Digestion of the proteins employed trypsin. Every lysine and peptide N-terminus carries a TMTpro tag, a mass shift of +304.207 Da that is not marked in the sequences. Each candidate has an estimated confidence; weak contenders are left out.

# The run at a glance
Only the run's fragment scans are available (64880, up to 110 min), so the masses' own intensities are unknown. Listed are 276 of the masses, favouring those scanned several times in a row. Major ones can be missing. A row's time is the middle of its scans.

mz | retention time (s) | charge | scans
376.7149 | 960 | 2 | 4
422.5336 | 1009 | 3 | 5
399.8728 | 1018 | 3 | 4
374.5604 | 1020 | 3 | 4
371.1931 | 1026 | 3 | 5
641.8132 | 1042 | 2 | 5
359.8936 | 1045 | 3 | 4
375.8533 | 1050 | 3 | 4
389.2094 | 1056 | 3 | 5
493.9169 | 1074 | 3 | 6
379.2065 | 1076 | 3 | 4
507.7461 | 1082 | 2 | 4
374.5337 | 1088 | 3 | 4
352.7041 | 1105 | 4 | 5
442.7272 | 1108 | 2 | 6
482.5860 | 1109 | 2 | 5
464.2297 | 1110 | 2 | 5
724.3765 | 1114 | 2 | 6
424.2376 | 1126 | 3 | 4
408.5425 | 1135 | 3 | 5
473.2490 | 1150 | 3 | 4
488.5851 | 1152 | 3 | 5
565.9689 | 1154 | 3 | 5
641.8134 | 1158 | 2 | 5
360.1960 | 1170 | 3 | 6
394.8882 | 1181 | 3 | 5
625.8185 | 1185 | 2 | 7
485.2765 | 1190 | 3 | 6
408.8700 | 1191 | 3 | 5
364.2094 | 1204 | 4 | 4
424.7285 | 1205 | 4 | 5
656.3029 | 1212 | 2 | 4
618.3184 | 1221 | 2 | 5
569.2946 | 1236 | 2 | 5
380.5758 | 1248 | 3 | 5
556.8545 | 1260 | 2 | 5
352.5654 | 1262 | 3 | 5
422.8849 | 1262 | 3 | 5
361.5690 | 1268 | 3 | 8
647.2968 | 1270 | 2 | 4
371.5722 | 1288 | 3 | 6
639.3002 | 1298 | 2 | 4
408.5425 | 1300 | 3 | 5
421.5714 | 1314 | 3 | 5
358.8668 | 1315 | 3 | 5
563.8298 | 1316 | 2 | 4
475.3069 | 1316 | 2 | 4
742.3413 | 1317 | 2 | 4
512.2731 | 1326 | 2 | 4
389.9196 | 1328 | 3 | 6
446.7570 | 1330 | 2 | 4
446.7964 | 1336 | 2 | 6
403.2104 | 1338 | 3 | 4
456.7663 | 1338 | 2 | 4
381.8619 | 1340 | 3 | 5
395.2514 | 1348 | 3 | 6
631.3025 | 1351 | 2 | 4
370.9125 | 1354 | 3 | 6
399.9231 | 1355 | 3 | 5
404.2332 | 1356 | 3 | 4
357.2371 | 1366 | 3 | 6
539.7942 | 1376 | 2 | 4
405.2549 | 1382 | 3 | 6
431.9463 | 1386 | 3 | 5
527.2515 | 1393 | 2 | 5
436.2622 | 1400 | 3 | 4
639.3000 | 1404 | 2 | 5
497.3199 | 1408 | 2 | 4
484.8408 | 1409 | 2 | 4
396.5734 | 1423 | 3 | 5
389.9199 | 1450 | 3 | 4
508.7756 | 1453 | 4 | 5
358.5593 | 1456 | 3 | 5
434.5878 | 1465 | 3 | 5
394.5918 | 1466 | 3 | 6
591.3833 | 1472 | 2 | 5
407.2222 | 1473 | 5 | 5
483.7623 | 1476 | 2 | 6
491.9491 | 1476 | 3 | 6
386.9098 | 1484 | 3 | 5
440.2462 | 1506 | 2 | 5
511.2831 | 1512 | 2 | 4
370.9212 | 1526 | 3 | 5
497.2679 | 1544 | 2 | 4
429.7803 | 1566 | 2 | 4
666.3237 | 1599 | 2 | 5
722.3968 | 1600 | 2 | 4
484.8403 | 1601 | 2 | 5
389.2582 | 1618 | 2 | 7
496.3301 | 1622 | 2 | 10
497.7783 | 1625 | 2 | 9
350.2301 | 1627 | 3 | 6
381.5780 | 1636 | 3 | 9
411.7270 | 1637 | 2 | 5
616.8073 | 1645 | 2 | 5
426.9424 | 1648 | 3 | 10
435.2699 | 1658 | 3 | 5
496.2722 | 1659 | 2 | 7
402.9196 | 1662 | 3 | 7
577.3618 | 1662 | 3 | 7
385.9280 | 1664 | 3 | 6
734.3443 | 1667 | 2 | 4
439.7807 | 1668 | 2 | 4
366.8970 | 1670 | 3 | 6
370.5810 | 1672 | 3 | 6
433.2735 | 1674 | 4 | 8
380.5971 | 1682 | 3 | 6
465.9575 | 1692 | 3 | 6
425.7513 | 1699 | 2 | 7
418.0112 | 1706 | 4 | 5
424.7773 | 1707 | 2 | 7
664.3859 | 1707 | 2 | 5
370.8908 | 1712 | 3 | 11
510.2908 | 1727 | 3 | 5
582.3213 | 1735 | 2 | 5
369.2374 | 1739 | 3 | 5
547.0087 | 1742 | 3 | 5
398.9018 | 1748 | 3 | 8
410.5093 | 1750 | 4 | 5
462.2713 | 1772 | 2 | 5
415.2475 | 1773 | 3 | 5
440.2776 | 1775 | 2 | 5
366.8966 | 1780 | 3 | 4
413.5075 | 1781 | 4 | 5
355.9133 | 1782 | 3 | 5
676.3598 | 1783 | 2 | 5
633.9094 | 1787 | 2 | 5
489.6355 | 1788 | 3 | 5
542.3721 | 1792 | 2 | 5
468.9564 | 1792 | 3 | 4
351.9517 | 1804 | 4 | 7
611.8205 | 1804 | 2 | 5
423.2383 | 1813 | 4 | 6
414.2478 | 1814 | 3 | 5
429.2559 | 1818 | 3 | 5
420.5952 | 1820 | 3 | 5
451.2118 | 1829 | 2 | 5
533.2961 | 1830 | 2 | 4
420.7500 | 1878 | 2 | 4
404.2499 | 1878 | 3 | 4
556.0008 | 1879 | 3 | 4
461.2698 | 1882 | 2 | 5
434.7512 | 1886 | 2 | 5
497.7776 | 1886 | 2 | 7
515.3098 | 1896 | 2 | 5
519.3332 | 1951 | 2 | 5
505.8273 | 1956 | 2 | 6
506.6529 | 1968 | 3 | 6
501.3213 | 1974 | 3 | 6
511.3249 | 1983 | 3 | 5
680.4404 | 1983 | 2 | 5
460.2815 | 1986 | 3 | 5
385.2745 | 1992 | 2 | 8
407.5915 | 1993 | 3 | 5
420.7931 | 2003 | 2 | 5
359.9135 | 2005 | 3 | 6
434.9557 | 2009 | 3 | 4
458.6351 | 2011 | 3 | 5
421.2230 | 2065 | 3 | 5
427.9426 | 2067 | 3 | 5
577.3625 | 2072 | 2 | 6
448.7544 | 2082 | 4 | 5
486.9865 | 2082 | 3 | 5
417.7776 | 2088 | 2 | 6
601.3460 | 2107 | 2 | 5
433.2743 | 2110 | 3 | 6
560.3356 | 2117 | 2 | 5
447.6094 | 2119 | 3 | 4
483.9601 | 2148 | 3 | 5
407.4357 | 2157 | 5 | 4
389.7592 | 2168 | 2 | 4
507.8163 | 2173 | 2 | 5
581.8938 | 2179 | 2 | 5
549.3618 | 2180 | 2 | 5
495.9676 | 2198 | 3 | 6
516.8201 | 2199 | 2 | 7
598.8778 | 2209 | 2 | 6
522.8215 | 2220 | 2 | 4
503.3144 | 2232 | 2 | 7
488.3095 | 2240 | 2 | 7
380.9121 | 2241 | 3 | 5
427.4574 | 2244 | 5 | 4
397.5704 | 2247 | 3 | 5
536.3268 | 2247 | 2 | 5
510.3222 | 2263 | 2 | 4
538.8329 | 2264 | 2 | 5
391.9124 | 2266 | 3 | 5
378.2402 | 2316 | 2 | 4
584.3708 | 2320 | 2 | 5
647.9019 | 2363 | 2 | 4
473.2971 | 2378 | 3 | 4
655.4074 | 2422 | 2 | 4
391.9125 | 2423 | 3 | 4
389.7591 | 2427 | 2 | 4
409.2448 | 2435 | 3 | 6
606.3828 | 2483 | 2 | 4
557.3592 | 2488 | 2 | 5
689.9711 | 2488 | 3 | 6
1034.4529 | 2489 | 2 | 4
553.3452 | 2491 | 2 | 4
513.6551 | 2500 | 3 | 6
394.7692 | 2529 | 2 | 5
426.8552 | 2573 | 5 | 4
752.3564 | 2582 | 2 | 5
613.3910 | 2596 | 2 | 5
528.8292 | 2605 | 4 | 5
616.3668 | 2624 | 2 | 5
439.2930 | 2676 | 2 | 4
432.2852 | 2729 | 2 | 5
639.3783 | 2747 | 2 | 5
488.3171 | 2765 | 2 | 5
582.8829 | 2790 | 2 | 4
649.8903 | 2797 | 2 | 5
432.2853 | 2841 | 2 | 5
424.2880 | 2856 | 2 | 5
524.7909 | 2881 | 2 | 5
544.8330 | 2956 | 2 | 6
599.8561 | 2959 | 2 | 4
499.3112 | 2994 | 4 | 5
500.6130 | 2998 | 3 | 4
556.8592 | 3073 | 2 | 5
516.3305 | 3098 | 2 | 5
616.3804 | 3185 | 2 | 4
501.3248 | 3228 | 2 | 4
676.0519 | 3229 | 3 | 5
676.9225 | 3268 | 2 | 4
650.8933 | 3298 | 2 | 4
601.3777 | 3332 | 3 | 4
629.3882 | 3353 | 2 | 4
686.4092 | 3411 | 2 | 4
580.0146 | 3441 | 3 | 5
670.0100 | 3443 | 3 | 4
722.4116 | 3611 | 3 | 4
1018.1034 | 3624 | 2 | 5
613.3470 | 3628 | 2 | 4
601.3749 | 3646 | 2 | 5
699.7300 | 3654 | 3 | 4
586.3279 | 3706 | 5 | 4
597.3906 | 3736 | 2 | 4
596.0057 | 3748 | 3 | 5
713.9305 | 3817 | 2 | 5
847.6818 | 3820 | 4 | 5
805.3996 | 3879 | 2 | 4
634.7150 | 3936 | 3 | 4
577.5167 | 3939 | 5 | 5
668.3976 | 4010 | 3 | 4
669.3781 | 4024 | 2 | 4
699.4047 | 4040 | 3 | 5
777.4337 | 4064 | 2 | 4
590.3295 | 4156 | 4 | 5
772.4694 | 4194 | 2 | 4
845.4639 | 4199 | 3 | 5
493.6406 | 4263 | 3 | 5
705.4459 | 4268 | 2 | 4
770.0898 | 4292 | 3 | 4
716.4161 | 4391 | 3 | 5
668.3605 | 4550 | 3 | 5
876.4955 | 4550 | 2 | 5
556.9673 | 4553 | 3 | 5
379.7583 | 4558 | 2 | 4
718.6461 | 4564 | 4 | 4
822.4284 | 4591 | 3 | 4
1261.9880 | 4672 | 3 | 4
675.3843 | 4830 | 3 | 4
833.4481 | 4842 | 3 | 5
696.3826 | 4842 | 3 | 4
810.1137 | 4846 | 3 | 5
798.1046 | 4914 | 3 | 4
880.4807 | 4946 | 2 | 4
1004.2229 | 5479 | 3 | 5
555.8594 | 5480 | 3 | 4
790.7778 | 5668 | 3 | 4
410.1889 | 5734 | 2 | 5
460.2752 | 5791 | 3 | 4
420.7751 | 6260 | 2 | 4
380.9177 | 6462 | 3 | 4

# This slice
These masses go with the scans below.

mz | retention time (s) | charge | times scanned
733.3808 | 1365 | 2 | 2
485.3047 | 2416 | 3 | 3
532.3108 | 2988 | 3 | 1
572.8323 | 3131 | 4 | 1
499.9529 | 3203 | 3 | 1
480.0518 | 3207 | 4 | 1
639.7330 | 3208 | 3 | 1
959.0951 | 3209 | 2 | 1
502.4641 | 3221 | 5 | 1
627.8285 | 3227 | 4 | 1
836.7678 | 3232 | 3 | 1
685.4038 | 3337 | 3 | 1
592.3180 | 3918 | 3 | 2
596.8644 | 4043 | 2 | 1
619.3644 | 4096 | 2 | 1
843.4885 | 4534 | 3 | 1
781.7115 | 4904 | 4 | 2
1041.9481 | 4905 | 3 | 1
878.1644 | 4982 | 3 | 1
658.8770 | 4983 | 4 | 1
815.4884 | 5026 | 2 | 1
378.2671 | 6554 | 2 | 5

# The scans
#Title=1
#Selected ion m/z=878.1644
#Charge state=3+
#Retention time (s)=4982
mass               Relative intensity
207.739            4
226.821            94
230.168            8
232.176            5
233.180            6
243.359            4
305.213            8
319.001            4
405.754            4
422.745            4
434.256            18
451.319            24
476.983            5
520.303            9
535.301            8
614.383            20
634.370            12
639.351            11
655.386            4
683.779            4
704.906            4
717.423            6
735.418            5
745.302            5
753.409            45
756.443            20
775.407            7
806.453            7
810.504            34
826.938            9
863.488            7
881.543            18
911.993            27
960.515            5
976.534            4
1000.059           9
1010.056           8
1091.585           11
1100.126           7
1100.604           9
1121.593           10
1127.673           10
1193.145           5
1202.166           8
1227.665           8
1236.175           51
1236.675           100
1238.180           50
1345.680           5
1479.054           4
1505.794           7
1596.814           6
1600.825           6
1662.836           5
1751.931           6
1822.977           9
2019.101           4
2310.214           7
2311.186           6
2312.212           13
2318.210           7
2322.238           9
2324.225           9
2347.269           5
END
Top hit: ETVTASIDRLDFVAPVYK (prob. 0.99)
Interpreted peaks:
b11^2+ 753.409
y4 810.504
b14^2+ 911.993
y1 451.319
y2 614.383
y10^2+ 756.443
b1 434.256
y5 881.543
b3 634.370
b9^2+ 639.351
b17^2+ 1091.585
b8 1121.593
y7 1127.673
b12^2+ 826.938
b14 1822.977
y15^2+ 1000.059
whole tag 305.213
b2 535.301
b16^2+ 1010.056
b11 1505.794
b5 806.453
y17^2+ 1100.126
b13 1751.931
b15^2+ 960.515
b4 735.418
b16 2019.101
y4^2+ 405.754

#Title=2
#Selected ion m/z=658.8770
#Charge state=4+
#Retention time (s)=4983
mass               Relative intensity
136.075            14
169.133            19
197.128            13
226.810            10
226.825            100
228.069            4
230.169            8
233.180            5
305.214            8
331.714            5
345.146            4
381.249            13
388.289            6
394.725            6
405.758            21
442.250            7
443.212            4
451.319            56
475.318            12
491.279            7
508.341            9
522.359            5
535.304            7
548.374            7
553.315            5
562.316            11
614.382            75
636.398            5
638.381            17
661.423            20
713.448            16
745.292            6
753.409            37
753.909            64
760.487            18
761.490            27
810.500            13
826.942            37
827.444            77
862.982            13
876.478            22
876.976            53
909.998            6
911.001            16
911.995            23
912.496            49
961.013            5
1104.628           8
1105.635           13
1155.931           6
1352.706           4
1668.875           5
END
The same neutral mass as scan 1, in a different charge state and at about the same time. Recurring here: scan 1's b2, b11^2+, b12^2+, b14^2+, y1, y2, y4 and y4^2+.
Top hit: ETVTASIDRLDFVAPVYK (prob. 0.90)
Interpreted peaks:
y2 614.382
b11^2+ isotope 753.909
y1 451.319
b14^2+ isotope 912.496
b12^2+ 826.942
b11^2+ 753.409
b14^2+ 911.995
b13^2+ 876.478
y4^2+ 405.758
y3 713.448
imm(Y) 136.075
y4 810.500
whole tag 305.214
b2 535.304

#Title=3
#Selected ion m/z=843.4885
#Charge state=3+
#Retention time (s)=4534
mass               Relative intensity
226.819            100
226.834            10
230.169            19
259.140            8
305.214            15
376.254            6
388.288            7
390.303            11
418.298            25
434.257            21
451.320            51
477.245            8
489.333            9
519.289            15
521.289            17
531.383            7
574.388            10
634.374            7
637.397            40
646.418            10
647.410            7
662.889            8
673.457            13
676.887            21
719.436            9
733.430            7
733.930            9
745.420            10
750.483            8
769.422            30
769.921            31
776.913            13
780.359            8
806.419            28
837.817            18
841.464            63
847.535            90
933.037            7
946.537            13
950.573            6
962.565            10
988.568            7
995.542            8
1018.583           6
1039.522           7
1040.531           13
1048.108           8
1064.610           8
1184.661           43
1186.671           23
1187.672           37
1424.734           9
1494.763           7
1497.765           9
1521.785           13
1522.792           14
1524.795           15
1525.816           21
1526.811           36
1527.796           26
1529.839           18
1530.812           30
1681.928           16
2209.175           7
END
Top hit: ESLGDKNLTDPLWK (prob. 0.99)
Interpreted peaks:
y4 847.535
b10^2+ 841.464
y1 451.320
y2 637.397
b5 806.419
b1 434.257
b7^2+ 676.887
parent-17^3+ 837.817
b2 521.289
b10 1681.928
whole tag 305.214
b12^2+ 946.537
y5 962.565
b8^2+ isotope 733.930
y3 750.483
y13^2+ 1048.108
b3 634.374
b8^2+ 733.430

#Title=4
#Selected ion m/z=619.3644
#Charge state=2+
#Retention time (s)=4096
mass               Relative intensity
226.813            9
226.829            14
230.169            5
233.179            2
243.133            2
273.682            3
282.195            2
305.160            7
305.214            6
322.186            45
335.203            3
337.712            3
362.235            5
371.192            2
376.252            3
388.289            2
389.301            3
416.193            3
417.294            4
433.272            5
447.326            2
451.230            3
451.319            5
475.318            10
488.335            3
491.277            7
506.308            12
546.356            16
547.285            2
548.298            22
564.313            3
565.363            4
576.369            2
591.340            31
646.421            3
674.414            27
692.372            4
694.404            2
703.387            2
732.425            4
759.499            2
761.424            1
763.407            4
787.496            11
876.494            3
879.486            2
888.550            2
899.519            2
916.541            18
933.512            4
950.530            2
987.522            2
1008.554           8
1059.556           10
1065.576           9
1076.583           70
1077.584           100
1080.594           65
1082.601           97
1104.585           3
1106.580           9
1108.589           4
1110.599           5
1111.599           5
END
Top hit: GLAQLEFR (prob. 0.99)
Interpreted peaks:
y2 322.186
b4 674.414
b6 916.541
b3 546.356
b5 787.496
b2 475.318
y2-17 305.160
whole tag 305.214
b1 362.235
y6 763.407
y5 692.372
y4 564.313
y7 876.494
a4 646.421
y3 451.230
a6 888.550
int QLE 371.192
y4-17 547.285
b6-17 899.519
a2 447.326
a5 759.499

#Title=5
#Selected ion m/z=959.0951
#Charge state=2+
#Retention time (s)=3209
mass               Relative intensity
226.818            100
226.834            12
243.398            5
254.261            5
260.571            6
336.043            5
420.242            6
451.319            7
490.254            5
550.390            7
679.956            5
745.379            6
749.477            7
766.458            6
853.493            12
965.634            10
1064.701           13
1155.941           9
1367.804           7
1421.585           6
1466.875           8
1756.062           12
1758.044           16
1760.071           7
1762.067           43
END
Top hit: DKLVSSEVK (prob. 0.99)
Interpreted peaks:
b4 1064.701
y5 853.493
b3 965.634
b8 1466.875
y8^2+ 749.477
b7 1367.804
y2 550.390
y1 451.319
b1 420.242
y4 766.458

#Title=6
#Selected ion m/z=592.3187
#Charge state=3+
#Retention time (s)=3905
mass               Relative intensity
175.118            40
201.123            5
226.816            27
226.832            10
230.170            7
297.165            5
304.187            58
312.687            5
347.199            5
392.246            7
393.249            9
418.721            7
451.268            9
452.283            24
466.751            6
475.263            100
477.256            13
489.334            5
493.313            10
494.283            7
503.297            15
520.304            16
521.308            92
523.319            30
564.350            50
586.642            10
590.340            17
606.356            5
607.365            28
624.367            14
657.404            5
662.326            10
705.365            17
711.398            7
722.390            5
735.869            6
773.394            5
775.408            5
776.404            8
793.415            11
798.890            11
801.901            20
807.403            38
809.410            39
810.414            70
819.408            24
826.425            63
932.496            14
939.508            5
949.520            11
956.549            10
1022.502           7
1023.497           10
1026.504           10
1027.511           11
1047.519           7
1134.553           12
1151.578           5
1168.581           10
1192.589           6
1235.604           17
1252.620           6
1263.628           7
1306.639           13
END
Top hit: FATSDLNDLYRR (prob. 0.99)
Interpreted peaks:
y7^2+ 475.263
b5 826.425
y4^2+ 304.187
y1 175.118
b2 523.319
y4 607.365
y6-17 819.408
b1 452.283
y5-17 705.365
y4-17 590.340
y10-17 1235.604
b3 624.367
y7-17 932.496
y3-17 477.256
y11-17 1306.639
y9-17 1134.553
y7 949.520
parent-17^3+ 586.642
b8 1168.581
y8-17 1047.519
b4 711.398
y3 494.283
y6^2+ 418.721
y10 1252.620
y7-17^2+ 466.751
b6 939.508
y9 1151.578
b3-18 606.356
y5 722.390

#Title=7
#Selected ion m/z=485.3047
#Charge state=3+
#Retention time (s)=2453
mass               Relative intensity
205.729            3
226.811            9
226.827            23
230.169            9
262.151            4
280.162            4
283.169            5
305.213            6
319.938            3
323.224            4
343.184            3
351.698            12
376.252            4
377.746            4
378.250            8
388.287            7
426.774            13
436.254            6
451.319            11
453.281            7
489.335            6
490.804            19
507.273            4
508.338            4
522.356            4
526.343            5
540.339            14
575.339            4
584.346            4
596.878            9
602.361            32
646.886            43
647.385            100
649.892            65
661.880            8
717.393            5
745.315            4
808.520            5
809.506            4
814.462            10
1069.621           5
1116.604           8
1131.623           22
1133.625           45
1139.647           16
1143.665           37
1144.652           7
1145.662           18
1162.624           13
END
Top hit: KDQVLSR (prob. 0.98)
Interpreted peaks:
y5 602.361
b3^2+ 490.804
b4^2+ 540.339
b2^2+ 426.774
b5^2+ 596.878
whole tag 305.213
y6 717.393
y2 262.151
y5-18 584.346

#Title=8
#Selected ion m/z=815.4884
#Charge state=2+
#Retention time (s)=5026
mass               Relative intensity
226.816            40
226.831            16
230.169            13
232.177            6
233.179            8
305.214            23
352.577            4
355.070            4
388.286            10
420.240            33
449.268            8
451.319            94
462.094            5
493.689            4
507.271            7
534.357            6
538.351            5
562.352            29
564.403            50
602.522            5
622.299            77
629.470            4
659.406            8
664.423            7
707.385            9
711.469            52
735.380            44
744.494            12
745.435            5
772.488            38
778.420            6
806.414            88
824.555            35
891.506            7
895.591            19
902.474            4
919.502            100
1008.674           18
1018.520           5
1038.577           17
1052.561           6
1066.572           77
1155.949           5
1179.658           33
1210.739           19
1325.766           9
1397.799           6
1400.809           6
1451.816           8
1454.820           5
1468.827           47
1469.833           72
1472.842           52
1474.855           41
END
Top hit: DSDLALFIK (prob. 0.99)
Interpreted peaks:
b6 919.502
y1 451.319
b5 806.414
b3 622.299
b7 1066.572
y3 711.469
y2 564.403
b4 735.380
y4 824.555
b8 1179.658
b1 420.240
y7^2+ 562.352
whole tag 305.214
y8 1210.739
y5 895.591
y6 1008.674
a7 1038.577
a4 707.385
a6 891.506
b2 507.271
a5 778.420

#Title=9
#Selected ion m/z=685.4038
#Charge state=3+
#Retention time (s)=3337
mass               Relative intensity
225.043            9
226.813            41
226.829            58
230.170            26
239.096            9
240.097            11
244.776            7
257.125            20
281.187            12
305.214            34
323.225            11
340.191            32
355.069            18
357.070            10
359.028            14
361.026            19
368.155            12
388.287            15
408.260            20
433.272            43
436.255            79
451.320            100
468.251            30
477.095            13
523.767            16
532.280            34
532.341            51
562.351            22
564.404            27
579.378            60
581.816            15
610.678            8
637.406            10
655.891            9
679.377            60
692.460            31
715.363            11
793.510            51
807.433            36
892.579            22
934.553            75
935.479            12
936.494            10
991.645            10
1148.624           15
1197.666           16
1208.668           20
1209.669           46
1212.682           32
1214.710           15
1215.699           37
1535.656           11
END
Top hit: QVM(ox)QQQVVTLQK (prob. 0.99)
Interpreted peaks:
y1 451.320
y2 579.378
b3 679.377
y4 793.510
b2 532.341
b1 433.272
b4 807.433
whole tag 305.214
y3 692.460
y5 892.579
y2-17 562.351
y6 991.645

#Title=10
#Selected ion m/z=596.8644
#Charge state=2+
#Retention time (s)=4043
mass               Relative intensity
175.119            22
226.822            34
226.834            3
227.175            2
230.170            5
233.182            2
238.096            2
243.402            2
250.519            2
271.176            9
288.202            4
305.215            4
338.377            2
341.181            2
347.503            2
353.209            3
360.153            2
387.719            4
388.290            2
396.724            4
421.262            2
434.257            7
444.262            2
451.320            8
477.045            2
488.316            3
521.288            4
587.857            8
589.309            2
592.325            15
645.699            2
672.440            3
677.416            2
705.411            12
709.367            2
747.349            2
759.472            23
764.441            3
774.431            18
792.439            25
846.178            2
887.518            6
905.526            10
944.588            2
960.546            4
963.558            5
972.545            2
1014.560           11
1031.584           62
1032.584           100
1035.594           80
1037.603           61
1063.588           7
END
Top hit: ESALSILR (prob. 0.99)
Interpreted peaks:
b5 792.439
y7 759.472
y1 175.119
b5-18 774.431
b3 592.325
b4 705.411
b6 905.526
y2-17 271.176
parent-18^2+ 587.857
b1 434.257
b6-18 887.518
y2 288.202
whole tag 305.215
b2 521.288
y6 672.440
a5 764.441
y4 488.316
a4 677.416

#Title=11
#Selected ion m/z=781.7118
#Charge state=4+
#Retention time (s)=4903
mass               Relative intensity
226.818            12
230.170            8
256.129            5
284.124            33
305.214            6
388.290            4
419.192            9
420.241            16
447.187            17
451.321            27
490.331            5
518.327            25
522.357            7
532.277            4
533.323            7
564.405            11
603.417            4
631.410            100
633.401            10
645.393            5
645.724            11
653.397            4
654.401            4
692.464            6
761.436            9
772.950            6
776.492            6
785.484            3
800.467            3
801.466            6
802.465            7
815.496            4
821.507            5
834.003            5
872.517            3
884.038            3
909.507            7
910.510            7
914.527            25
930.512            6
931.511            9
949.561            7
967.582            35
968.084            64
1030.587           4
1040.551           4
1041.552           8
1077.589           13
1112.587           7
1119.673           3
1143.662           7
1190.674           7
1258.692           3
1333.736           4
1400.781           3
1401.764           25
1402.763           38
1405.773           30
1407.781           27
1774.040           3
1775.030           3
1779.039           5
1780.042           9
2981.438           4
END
Top hit: GGVIPGEYIPAVDKGIQEQLK (prob. 0.99)
Interpreted peaks:
b4 631.410
y12^2+ isotope 968.084
y12^2+ 967.582
int PGE 284.124
y1 451.321
b3 518.327
b7 914.527
int PGEY 447.187
b8 1077.589
y2 564.405
y12^3+ isotope 645.724
y5 949.561
b17-17^2+ 1143.662
b9 1190.674
y8^2+ 776.492
y3 692.464
whole tag 305.214
y4 821.507
a3 490.331
y9^2+ 834.003
y12^3+ 645.393
a4 603.417
int PAVDK 815.496
b6 785.484
int PAVDKG 872.517
y7 1119.673

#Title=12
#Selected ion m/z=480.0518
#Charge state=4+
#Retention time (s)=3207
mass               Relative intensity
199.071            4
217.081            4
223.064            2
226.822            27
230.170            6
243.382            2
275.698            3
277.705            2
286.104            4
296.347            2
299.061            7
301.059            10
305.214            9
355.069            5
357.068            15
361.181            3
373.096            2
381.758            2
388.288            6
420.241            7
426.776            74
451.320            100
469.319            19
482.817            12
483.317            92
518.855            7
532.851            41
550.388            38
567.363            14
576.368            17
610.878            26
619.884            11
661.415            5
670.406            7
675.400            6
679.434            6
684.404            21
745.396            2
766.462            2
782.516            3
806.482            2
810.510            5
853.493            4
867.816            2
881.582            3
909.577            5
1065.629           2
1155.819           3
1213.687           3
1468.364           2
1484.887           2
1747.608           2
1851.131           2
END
Same neutral mass as scan 5, in a different charge state and at about the same time. Recurring here: scan 5's b1, y1, y2, y4 and y5.
Top hit: DKLVSSEVK (prob. 0.99)
Interpreted peaks:
y1 451.320
b3^2+ 483.317
b2^2+ 426.776
b4^2+ 532.851
y2 550.388
b6-18^2+ 610.878
b7^2+ 684.404
b5^2+ 576.368
b5-18^2+ 567.363
b6^2+ 619.884
whole tag 305.214
b1 420.241
b7-18^2+ 675.400
y3 679.434
y3-18 661.415
int SE-18 199.071
y5 853.493
int SE 217.081
y2^2+ 275.698
y4 766.462

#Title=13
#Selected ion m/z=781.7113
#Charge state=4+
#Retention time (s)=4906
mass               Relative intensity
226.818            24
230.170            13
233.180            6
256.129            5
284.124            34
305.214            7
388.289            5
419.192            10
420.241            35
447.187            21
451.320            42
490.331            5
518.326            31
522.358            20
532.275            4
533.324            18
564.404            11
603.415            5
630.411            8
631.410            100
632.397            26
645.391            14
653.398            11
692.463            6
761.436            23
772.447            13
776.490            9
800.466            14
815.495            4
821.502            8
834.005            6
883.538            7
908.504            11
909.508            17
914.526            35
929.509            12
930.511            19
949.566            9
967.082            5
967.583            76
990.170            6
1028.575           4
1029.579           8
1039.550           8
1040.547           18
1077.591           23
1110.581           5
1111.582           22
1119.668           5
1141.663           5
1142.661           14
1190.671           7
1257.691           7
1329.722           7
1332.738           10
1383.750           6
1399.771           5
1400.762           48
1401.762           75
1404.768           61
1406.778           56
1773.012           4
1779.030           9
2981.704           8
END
Same precursor as scan 11 and at about the same time. The peaks in common include scan 11's y3, y4, y5, y7, y8^2+, y9^2+, y12^2+ and y12^3+.
Top hit: GGVIPGEYIPAVDKGIQEQLK (prob. 0.99)
Interpreted peaks:
b4 631.410
y12^2+ 967.583
y1 451.320
b7 914.526
int PGE 284.124
b3 518.326
b8 1077.591
int PGEY 447.187
y12^3+ 645.391
y2 564.404
y8^2+ 776.490
y5 949.566
y4 821.502
whole tag 305.214
b9 1190.671
y10^2+ 883.538
y3 692.463
y9^2+ 834.005
a3 490.331
a4 603.415
y7 1119.668
int PAVDK 815.495

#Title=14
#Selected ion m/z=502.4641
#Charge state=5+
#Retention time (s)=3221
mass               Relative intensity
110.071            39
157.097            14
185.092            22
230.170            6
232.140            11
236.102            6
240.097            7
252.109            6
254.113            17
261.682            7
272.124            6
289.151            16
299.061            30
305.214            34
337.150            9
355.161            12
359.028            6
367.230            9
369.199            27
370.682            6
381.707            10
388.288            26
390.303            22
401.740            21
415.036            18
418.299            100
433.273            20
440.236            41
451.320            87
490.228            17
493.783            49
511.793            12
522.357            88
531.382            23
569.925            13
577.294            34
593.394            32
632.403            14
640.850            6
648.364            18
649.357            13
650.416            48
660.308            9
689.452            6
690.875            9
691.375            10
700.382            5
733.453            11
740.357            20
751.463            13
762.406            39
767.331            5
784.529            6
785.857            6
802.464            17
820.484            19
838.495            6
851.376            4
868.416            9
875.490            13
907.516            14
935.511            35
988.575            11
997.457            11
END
Top hit: LLTGIHNEDTIEQYHAHGR (prob. 0.99)
Interpreted peaks:
b1 418.299
y4 440.236
imm(H) 110.071
y5 577.294
whole tag 305.214
y3 369.199
b2 531.382
a1 390.303
y6 740.357
y8-18^2+ 490.228
y5^2+ 289.151
b9^2+ 649.357
y2 232.140
y8 997.457
b10-18^2+ isotope 691.375
y7 868.416
b10-18^2+ 690.875
b5-18 784.529
y6^2+ 370.682
b4 689.452
Probable second peptide in the scan: GASQNIIPSSTGAAK/4 at m/z 503.29, with b2 433.273, y1 451.320, y2 522.357, y3 593.394, b4 648.364, y4 650.416, y5 751.463, b5 762.406, y6 838.495, b6 875.490, b7 988.575

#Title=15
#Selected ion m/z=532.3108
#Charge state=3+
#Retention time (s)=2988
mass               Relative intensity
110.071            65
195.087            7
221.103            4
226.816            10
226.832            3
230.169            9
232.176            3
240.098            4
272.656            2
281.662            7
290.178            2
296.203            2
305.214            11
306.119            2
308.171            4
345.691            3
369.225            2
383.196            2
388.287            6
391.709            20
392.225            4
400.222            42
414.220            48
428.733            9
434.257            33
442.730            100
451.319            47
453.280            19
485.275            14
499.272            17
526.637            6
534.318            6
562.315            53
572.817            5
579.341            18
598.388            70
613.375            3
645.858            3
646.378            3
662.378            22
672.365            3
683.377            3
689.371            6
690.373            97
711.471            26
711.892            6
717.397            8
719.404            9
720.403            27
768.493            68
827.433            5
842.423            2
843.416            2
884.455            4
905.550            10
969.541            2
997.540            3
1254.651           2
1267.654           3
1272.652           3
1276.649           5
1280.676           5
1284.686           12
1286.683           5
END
Top hit: EQQHGLFK (prob. 0.99)
Interpreted peaks:
b5^2+ 442.730
b3 690.373
y2 598.388
y4 768.493
imm(H) 110.071
b2 562.315
b4^2+ 414.220
y1 451.319
b1 434.257
y3 711.471
a3 662.378
y5^2+ 453.280
b6^2+ 499.272
whole tag 305.214
y5 905.550
int HG 195.087
parent-17^3+ 526.637
a2 534.318
b4 827.433
b5 884.455
int HGL 308.171
b6 997.540
b3-18 672.365
a6 969.541

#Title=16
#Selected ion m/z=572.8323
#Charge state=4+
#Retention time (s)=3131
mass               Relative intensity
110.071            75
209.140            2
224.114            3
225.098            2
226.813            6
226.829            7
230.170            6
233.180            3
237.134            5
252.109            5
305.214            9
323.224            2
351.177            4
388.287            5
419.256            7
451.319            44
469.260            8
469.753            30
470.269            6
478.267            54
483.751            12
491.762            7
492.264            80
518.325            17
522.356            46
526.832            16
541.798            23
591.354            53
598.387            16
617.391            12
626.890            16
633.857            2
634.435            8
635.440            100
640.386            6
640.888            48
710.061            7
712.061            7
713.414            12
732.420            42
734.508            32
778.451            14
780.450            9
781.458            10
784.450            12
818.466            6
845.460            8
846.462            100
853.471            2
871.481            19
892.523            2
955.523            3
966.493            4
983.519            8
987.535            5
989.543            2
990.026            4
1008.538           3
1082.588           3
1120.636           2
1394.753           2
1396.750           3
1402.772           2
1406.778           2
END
Top hit: IKSDEVHSADFK (prob. 0.99)
Interpreted peaks:
imm(H) 110.071
b5^2+ 591.354
b6^2+ 640.888
y1 451.319
y5 871.481
b4^2+ 526.832
y2 598.387
y3 713.414
y4 784.450
whole tag 305.214
y6 1008.538
y5-18 853.471

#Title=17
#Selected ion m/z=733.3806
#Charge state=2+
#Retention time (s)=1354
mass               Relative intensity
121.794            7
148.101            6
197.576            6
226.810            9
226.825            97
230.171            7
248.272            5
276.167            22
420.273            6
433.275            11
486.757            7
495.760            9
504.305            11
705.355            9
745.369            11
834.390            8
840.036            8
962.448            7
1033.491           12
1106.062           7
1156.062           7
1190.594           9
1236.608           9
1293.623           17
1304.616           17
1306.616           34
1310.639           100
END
Top hit: QAQQ(deam)QTAETR (prob. 0.85); QAQQQ(deam)TAETR (prob. 0.05); QAQ(deam)QQTAETR (prob. 0.05)
Localization is not certain.
Interpreted peaks for the leading candidate:
y2 276.167
y9 1033.491
b1 433.275
b2 504.305
b8 1190.594
y6 705.355
y7 834.390
y8 962.448

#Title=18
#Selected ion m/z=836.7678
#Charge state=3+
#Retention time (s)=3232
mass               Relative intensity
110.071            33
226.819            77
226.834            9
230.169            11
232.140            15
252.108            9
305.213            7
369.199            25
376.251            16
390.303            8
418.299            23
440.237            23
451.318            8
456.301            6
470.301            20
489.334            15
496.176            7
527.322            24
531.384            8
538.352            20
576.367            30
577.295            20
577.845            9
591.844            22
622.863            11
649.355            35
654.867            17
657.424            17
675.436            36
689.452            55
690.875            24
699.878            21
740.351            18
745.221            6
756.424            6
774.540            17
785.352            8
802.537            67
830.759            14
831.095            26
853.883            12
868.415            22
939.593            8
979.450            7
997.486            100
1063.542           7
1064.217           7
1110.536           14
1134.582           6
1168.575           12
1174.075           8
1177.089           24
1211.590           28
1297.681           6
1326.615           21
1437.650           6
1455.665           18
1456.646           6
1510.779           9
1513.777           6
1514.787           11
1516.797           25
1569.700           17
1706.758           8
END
The same neutral mass as scan 14, in a different charge state and at about the same time. Shared peaks include that scan's b4, b9^2+, y2, y3, y4, y5, y6 and y7.
Top hit: LLTGIHNEDTIEQYHAHGR (prob. 0.99)
Interpreted peaks:
b5 802.537
b4 689.452
b9^2+ 649.355
imm(H) 110.071
y10 1211.590
parent-17^3+ 831.095
y3 369.199
b7^2+ 527.322
b10-18^2+ 690.875
b1 418.299
y4 440.237
y7 868.415
b8^2+ 591.844
b10^2+ 699.878
y11 1326.615
y5 577.295
b6^2+ 470.301
y6 740.351
y12 1455.665
a5 774.540
y13 1569.700
y2 232.140
y9 1110.536
parent-18^3+ 830.759
y14^2+ 853.883
int HN 252.108
b6 939.593
y13^2+ 785.352
y14 1706.758
b2 531.384
a1 390.303
int HNED 496.176
y8-18 979.450
whole tag 305.213
y12-18 1437.650
b11^2+ 756.424

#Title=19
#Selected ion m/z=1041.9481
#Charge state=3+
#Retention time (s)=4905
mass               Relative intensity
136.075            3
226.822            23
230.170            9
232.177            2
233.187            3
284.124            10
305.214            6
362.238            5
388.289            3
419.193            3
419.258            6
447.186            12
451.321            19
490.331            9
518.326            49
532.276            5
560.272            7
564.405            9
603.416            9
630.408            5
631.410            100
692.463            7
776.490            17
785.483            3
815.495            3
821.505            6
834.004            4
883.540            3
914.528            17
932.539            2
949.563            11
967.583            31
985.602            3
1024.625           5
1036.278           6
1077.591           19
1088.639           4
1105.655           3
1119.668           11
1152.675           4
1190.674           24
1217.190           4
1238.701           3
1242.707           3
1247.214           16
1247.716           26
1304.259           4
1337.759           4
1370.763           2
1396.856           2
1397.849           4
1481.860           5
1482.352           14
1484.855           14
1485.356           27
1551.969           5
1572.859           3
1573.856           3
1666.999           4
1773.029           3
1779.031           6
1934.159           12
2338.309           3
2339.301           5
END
Same neutral mass as scan 11, at another charge and at about the same time. Shared peaks include that scan's y2, y3, y4, y5, y7, y8^2+, y9^2+ and y12^2+.
Top hit: GGVIPGEYIPAVDKGIQEQLK (prob. 0.99)
Interpreted peaks:
b4 631.410
b3 518.326
y12^2+ 967.583
y17^2+ isotope 1247.716
b9 1190.674
y1 451.321
b8 1077.591
y8^2+ 776.490
b7 914.528
y17^2+ 1247.214
y12 1934.159
int PGEY 447.186
y7 1119.668
y5 949.563
int PGE 284.124
a3 490.331
y2 564.405
a4 603.416
y3 692.463
int PGEYI 560.272
y4 821.505
b2 419.258
whole tag 305.214
parent-17^3+ 1036.278
y8 1551.969
b1 362.238
y9^2+ 834.004
y9 1666.999
y10^2+ 883.540
imm(Y) 136.075
b13 isotope 1573.856
int PAVDK 815.495
y17-17^2+ 1238.701
b13 1572.859
y14^2+ 1105.655
b6 785.483
y5-17 932.539

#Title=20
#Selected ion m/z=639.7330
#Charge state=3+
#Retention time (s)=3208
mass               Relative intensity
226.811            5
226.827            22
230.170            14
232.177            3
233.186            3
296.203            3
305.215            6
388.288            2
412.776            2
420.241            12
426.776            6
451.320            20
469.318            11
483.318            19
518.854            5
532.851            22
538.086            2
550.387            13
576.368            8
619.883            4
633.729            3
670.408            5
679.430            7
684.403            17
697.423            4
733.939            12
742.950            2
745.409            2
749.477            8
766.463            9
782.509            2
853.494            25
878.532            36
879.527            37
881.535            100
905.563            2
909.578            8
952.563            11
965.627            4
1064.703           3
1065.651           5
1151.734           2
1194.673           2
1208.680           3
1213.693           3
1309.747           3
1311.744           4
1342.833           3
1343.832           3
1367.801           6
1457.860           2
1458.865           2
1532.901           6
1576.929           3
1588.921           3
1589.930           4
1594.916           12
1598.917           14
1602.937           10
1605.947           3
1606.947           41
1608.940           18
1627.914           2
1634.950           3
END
Same neutral mass as scan 12, in a different charge state and at about the same time. The peaks in common include scan 12's b5^2+, b6^2+, b7^2+, y1, y2, y3, y4 and y5.
Top hit: DKLVSSEVK (prob. 0.99)
Interpreted peaks:
y5 853.494
b4^2+ 532.851
y1 451.320
b3^2+ 483.318
b7^2+ 684.403
y2 550.387
b8^2+ 733.939
b1 420.241
y6 952.563
y4 766.463
y8^2+ 749.477
b5^2+ 576.368
y3 679.430
b7 1367.801
b2^2+ 426.776
whole tag 305.215
y7 1065.651
b3 965.627
b6^2+ 619.883
parent-18^3+ 633.729
b4 1064.703
b5 1151.734

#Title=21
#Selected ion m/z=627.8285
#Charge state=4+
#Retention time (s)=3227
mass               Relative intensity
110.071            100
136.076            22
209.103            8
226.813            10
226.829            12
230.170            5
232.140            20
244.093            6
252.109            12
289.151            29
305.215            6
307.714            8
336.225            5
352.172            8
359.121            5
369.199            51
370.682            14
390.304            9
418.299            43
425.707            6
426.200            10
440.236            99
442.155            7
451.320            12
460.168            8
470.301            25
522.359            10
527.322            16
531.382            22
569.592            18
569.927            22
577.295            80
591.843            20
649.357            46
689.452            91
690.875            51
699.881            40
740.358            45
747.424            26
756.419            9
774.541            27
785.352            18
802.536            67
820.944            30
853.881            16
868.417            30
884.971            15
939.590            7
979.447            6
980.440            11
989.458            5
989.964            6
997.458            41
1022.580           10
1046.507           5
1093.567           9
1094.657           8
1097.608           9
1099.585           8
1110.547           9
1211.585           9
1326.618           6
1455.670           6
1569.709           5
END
Same neutral mass as scan 14, in a different charge state and at about the same time. Recurring here: that scan's y3, y4, y5, y5^2+, y6, y6^2+, y7 and y8.
Top hit: LLTGIHNEDTIEQYHAHGR (prob. 0.99)
Interpreted peaks:
imm(H) 110.071
y4 440.236
b4 689.452
y5 577.295
b5 802.536
b10-18^2+ 690.875
y3 369.199
b9^2+ 649.357
y6 740.358
b1 418.299
y8 997.458
b10^2+ 699.881
b12^2+ 820.944
y7 868.417
y5^2+ 289.151
a5 774.541
b11-18^2+ 747.424
b6^2+ 470.301
b2 531.382
imm(Y) 136.076
y14^3+ isotope 569.927
b8^2+ 591.843
y2 232.140
y13^2+ 785.352
y14^3+ 569.592
y14^2+ 853.881
b7^2+ 527.322
b13^2+ 884.971
y6^2+ 370.682
int HN 252.109
y8-17 980.440
y7-17^2+ 426.200
a1 390.304
b11^2+ 756.419
y9 1110.547
y10 1211.585
int HA 209.103
int NEDT 460.168
y3-17 352.172
b6 939.590
y17^2+ isotope 989.964
whole tag 305.215
y11 1326.618
y8-18 979.447
int NE 244.093
y12 1455.670
y17^2+ 989.458
y13 1569.709
int NED 359.121

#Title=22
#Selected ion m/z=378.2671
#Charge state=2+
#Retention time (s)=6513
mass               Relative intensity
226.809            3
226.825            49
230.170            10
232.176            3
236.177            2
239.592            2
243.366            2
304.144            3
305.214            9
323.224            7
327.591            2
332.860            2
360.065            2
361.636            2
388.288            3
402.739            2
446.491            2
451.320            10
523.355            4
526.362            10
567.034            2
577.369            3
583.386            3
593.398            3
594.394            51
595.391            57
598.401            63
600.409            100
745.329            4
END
Top hit: no confident match

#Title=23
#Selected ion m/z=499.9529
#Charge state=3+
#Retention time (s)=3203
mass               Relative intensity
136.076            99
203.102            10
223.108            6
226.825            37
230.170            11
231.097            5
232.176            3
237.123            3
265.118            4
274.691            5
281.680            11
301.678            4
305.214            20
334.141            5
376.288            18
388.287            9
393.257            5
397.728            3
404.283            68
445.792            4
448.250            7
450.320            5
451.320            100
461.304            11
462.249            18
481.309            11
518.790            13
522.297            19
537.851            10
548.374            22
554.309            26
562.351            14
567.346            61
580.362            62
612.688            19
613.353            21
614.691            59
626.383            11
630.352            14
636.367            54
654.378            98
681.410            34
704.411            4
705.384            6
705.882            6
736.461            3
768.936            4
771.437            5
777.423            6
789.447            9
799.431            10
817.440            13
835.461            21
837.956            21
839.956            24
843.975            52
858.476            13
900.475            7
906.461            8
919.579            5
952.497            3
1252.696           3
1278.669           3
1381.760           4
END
Top hit: VYSYTEK (prob. 0.99)
Interpreted peaks:
y1 451.320
imm(Y) 136.076
b3 654.378
b1 404.283
y2 580.362
b2 567.346
b3-18 636.367
y3 681.410
whole tag 305.214
a1 376.288
y2-18 562.351
b4 817.440
a3 626.383
y2-18^2+ 281.680
int TE-28 203.102
b4-18 799.431
a4 789.447
b5-18 900.475
int TE 231.097
int YT 265.118
int YT-28 237.123

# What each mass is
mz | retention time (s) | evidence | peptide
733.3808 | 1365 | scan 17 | QAQQ(deam)QTAETR (site uncertain)
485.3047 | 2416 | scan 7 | KDQVLSR
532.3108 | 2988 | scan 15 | EQQHGLFK
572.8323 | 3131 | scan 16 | IKSDEVHSADFK
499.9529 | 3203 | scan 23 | VYSYTEK
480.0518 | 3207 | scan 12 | DKLVSSEVK
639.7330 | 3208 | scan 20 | DKLVSSEVK
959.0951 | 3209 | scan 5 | DKLVSSEVK
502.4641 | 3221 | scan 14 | LLTGIHNEDTIEQYHAHGR
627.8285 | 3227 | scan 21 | LLTGIHNEDTIEQYHAHGR
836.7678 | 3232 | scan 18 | LLTGIHNEDTIEQYHAHGR
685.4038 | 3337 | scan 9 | QVM(ox)QQQVVTLQK
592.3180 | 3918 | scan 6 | FATSDLNDLYRR
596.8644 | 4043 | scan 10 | ESALSILR
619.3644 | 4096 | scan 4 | GLAQLEFR
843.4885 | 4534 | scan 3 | ESLGDKNLTDPLWK
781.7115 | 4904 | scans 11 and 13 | GGVIPGEYIPAVDKGIQEQLK
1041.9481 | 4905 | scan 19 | GGVIPGEYIPAVDKGIQEQLK
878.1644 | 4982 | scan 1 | ETVTASIDRLDFVAPVYK
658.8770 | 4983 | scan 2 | ETVTASIDRLDFVAPVYK
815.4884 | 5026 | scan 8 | DSDLALFIK
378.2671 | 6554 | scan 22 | unknown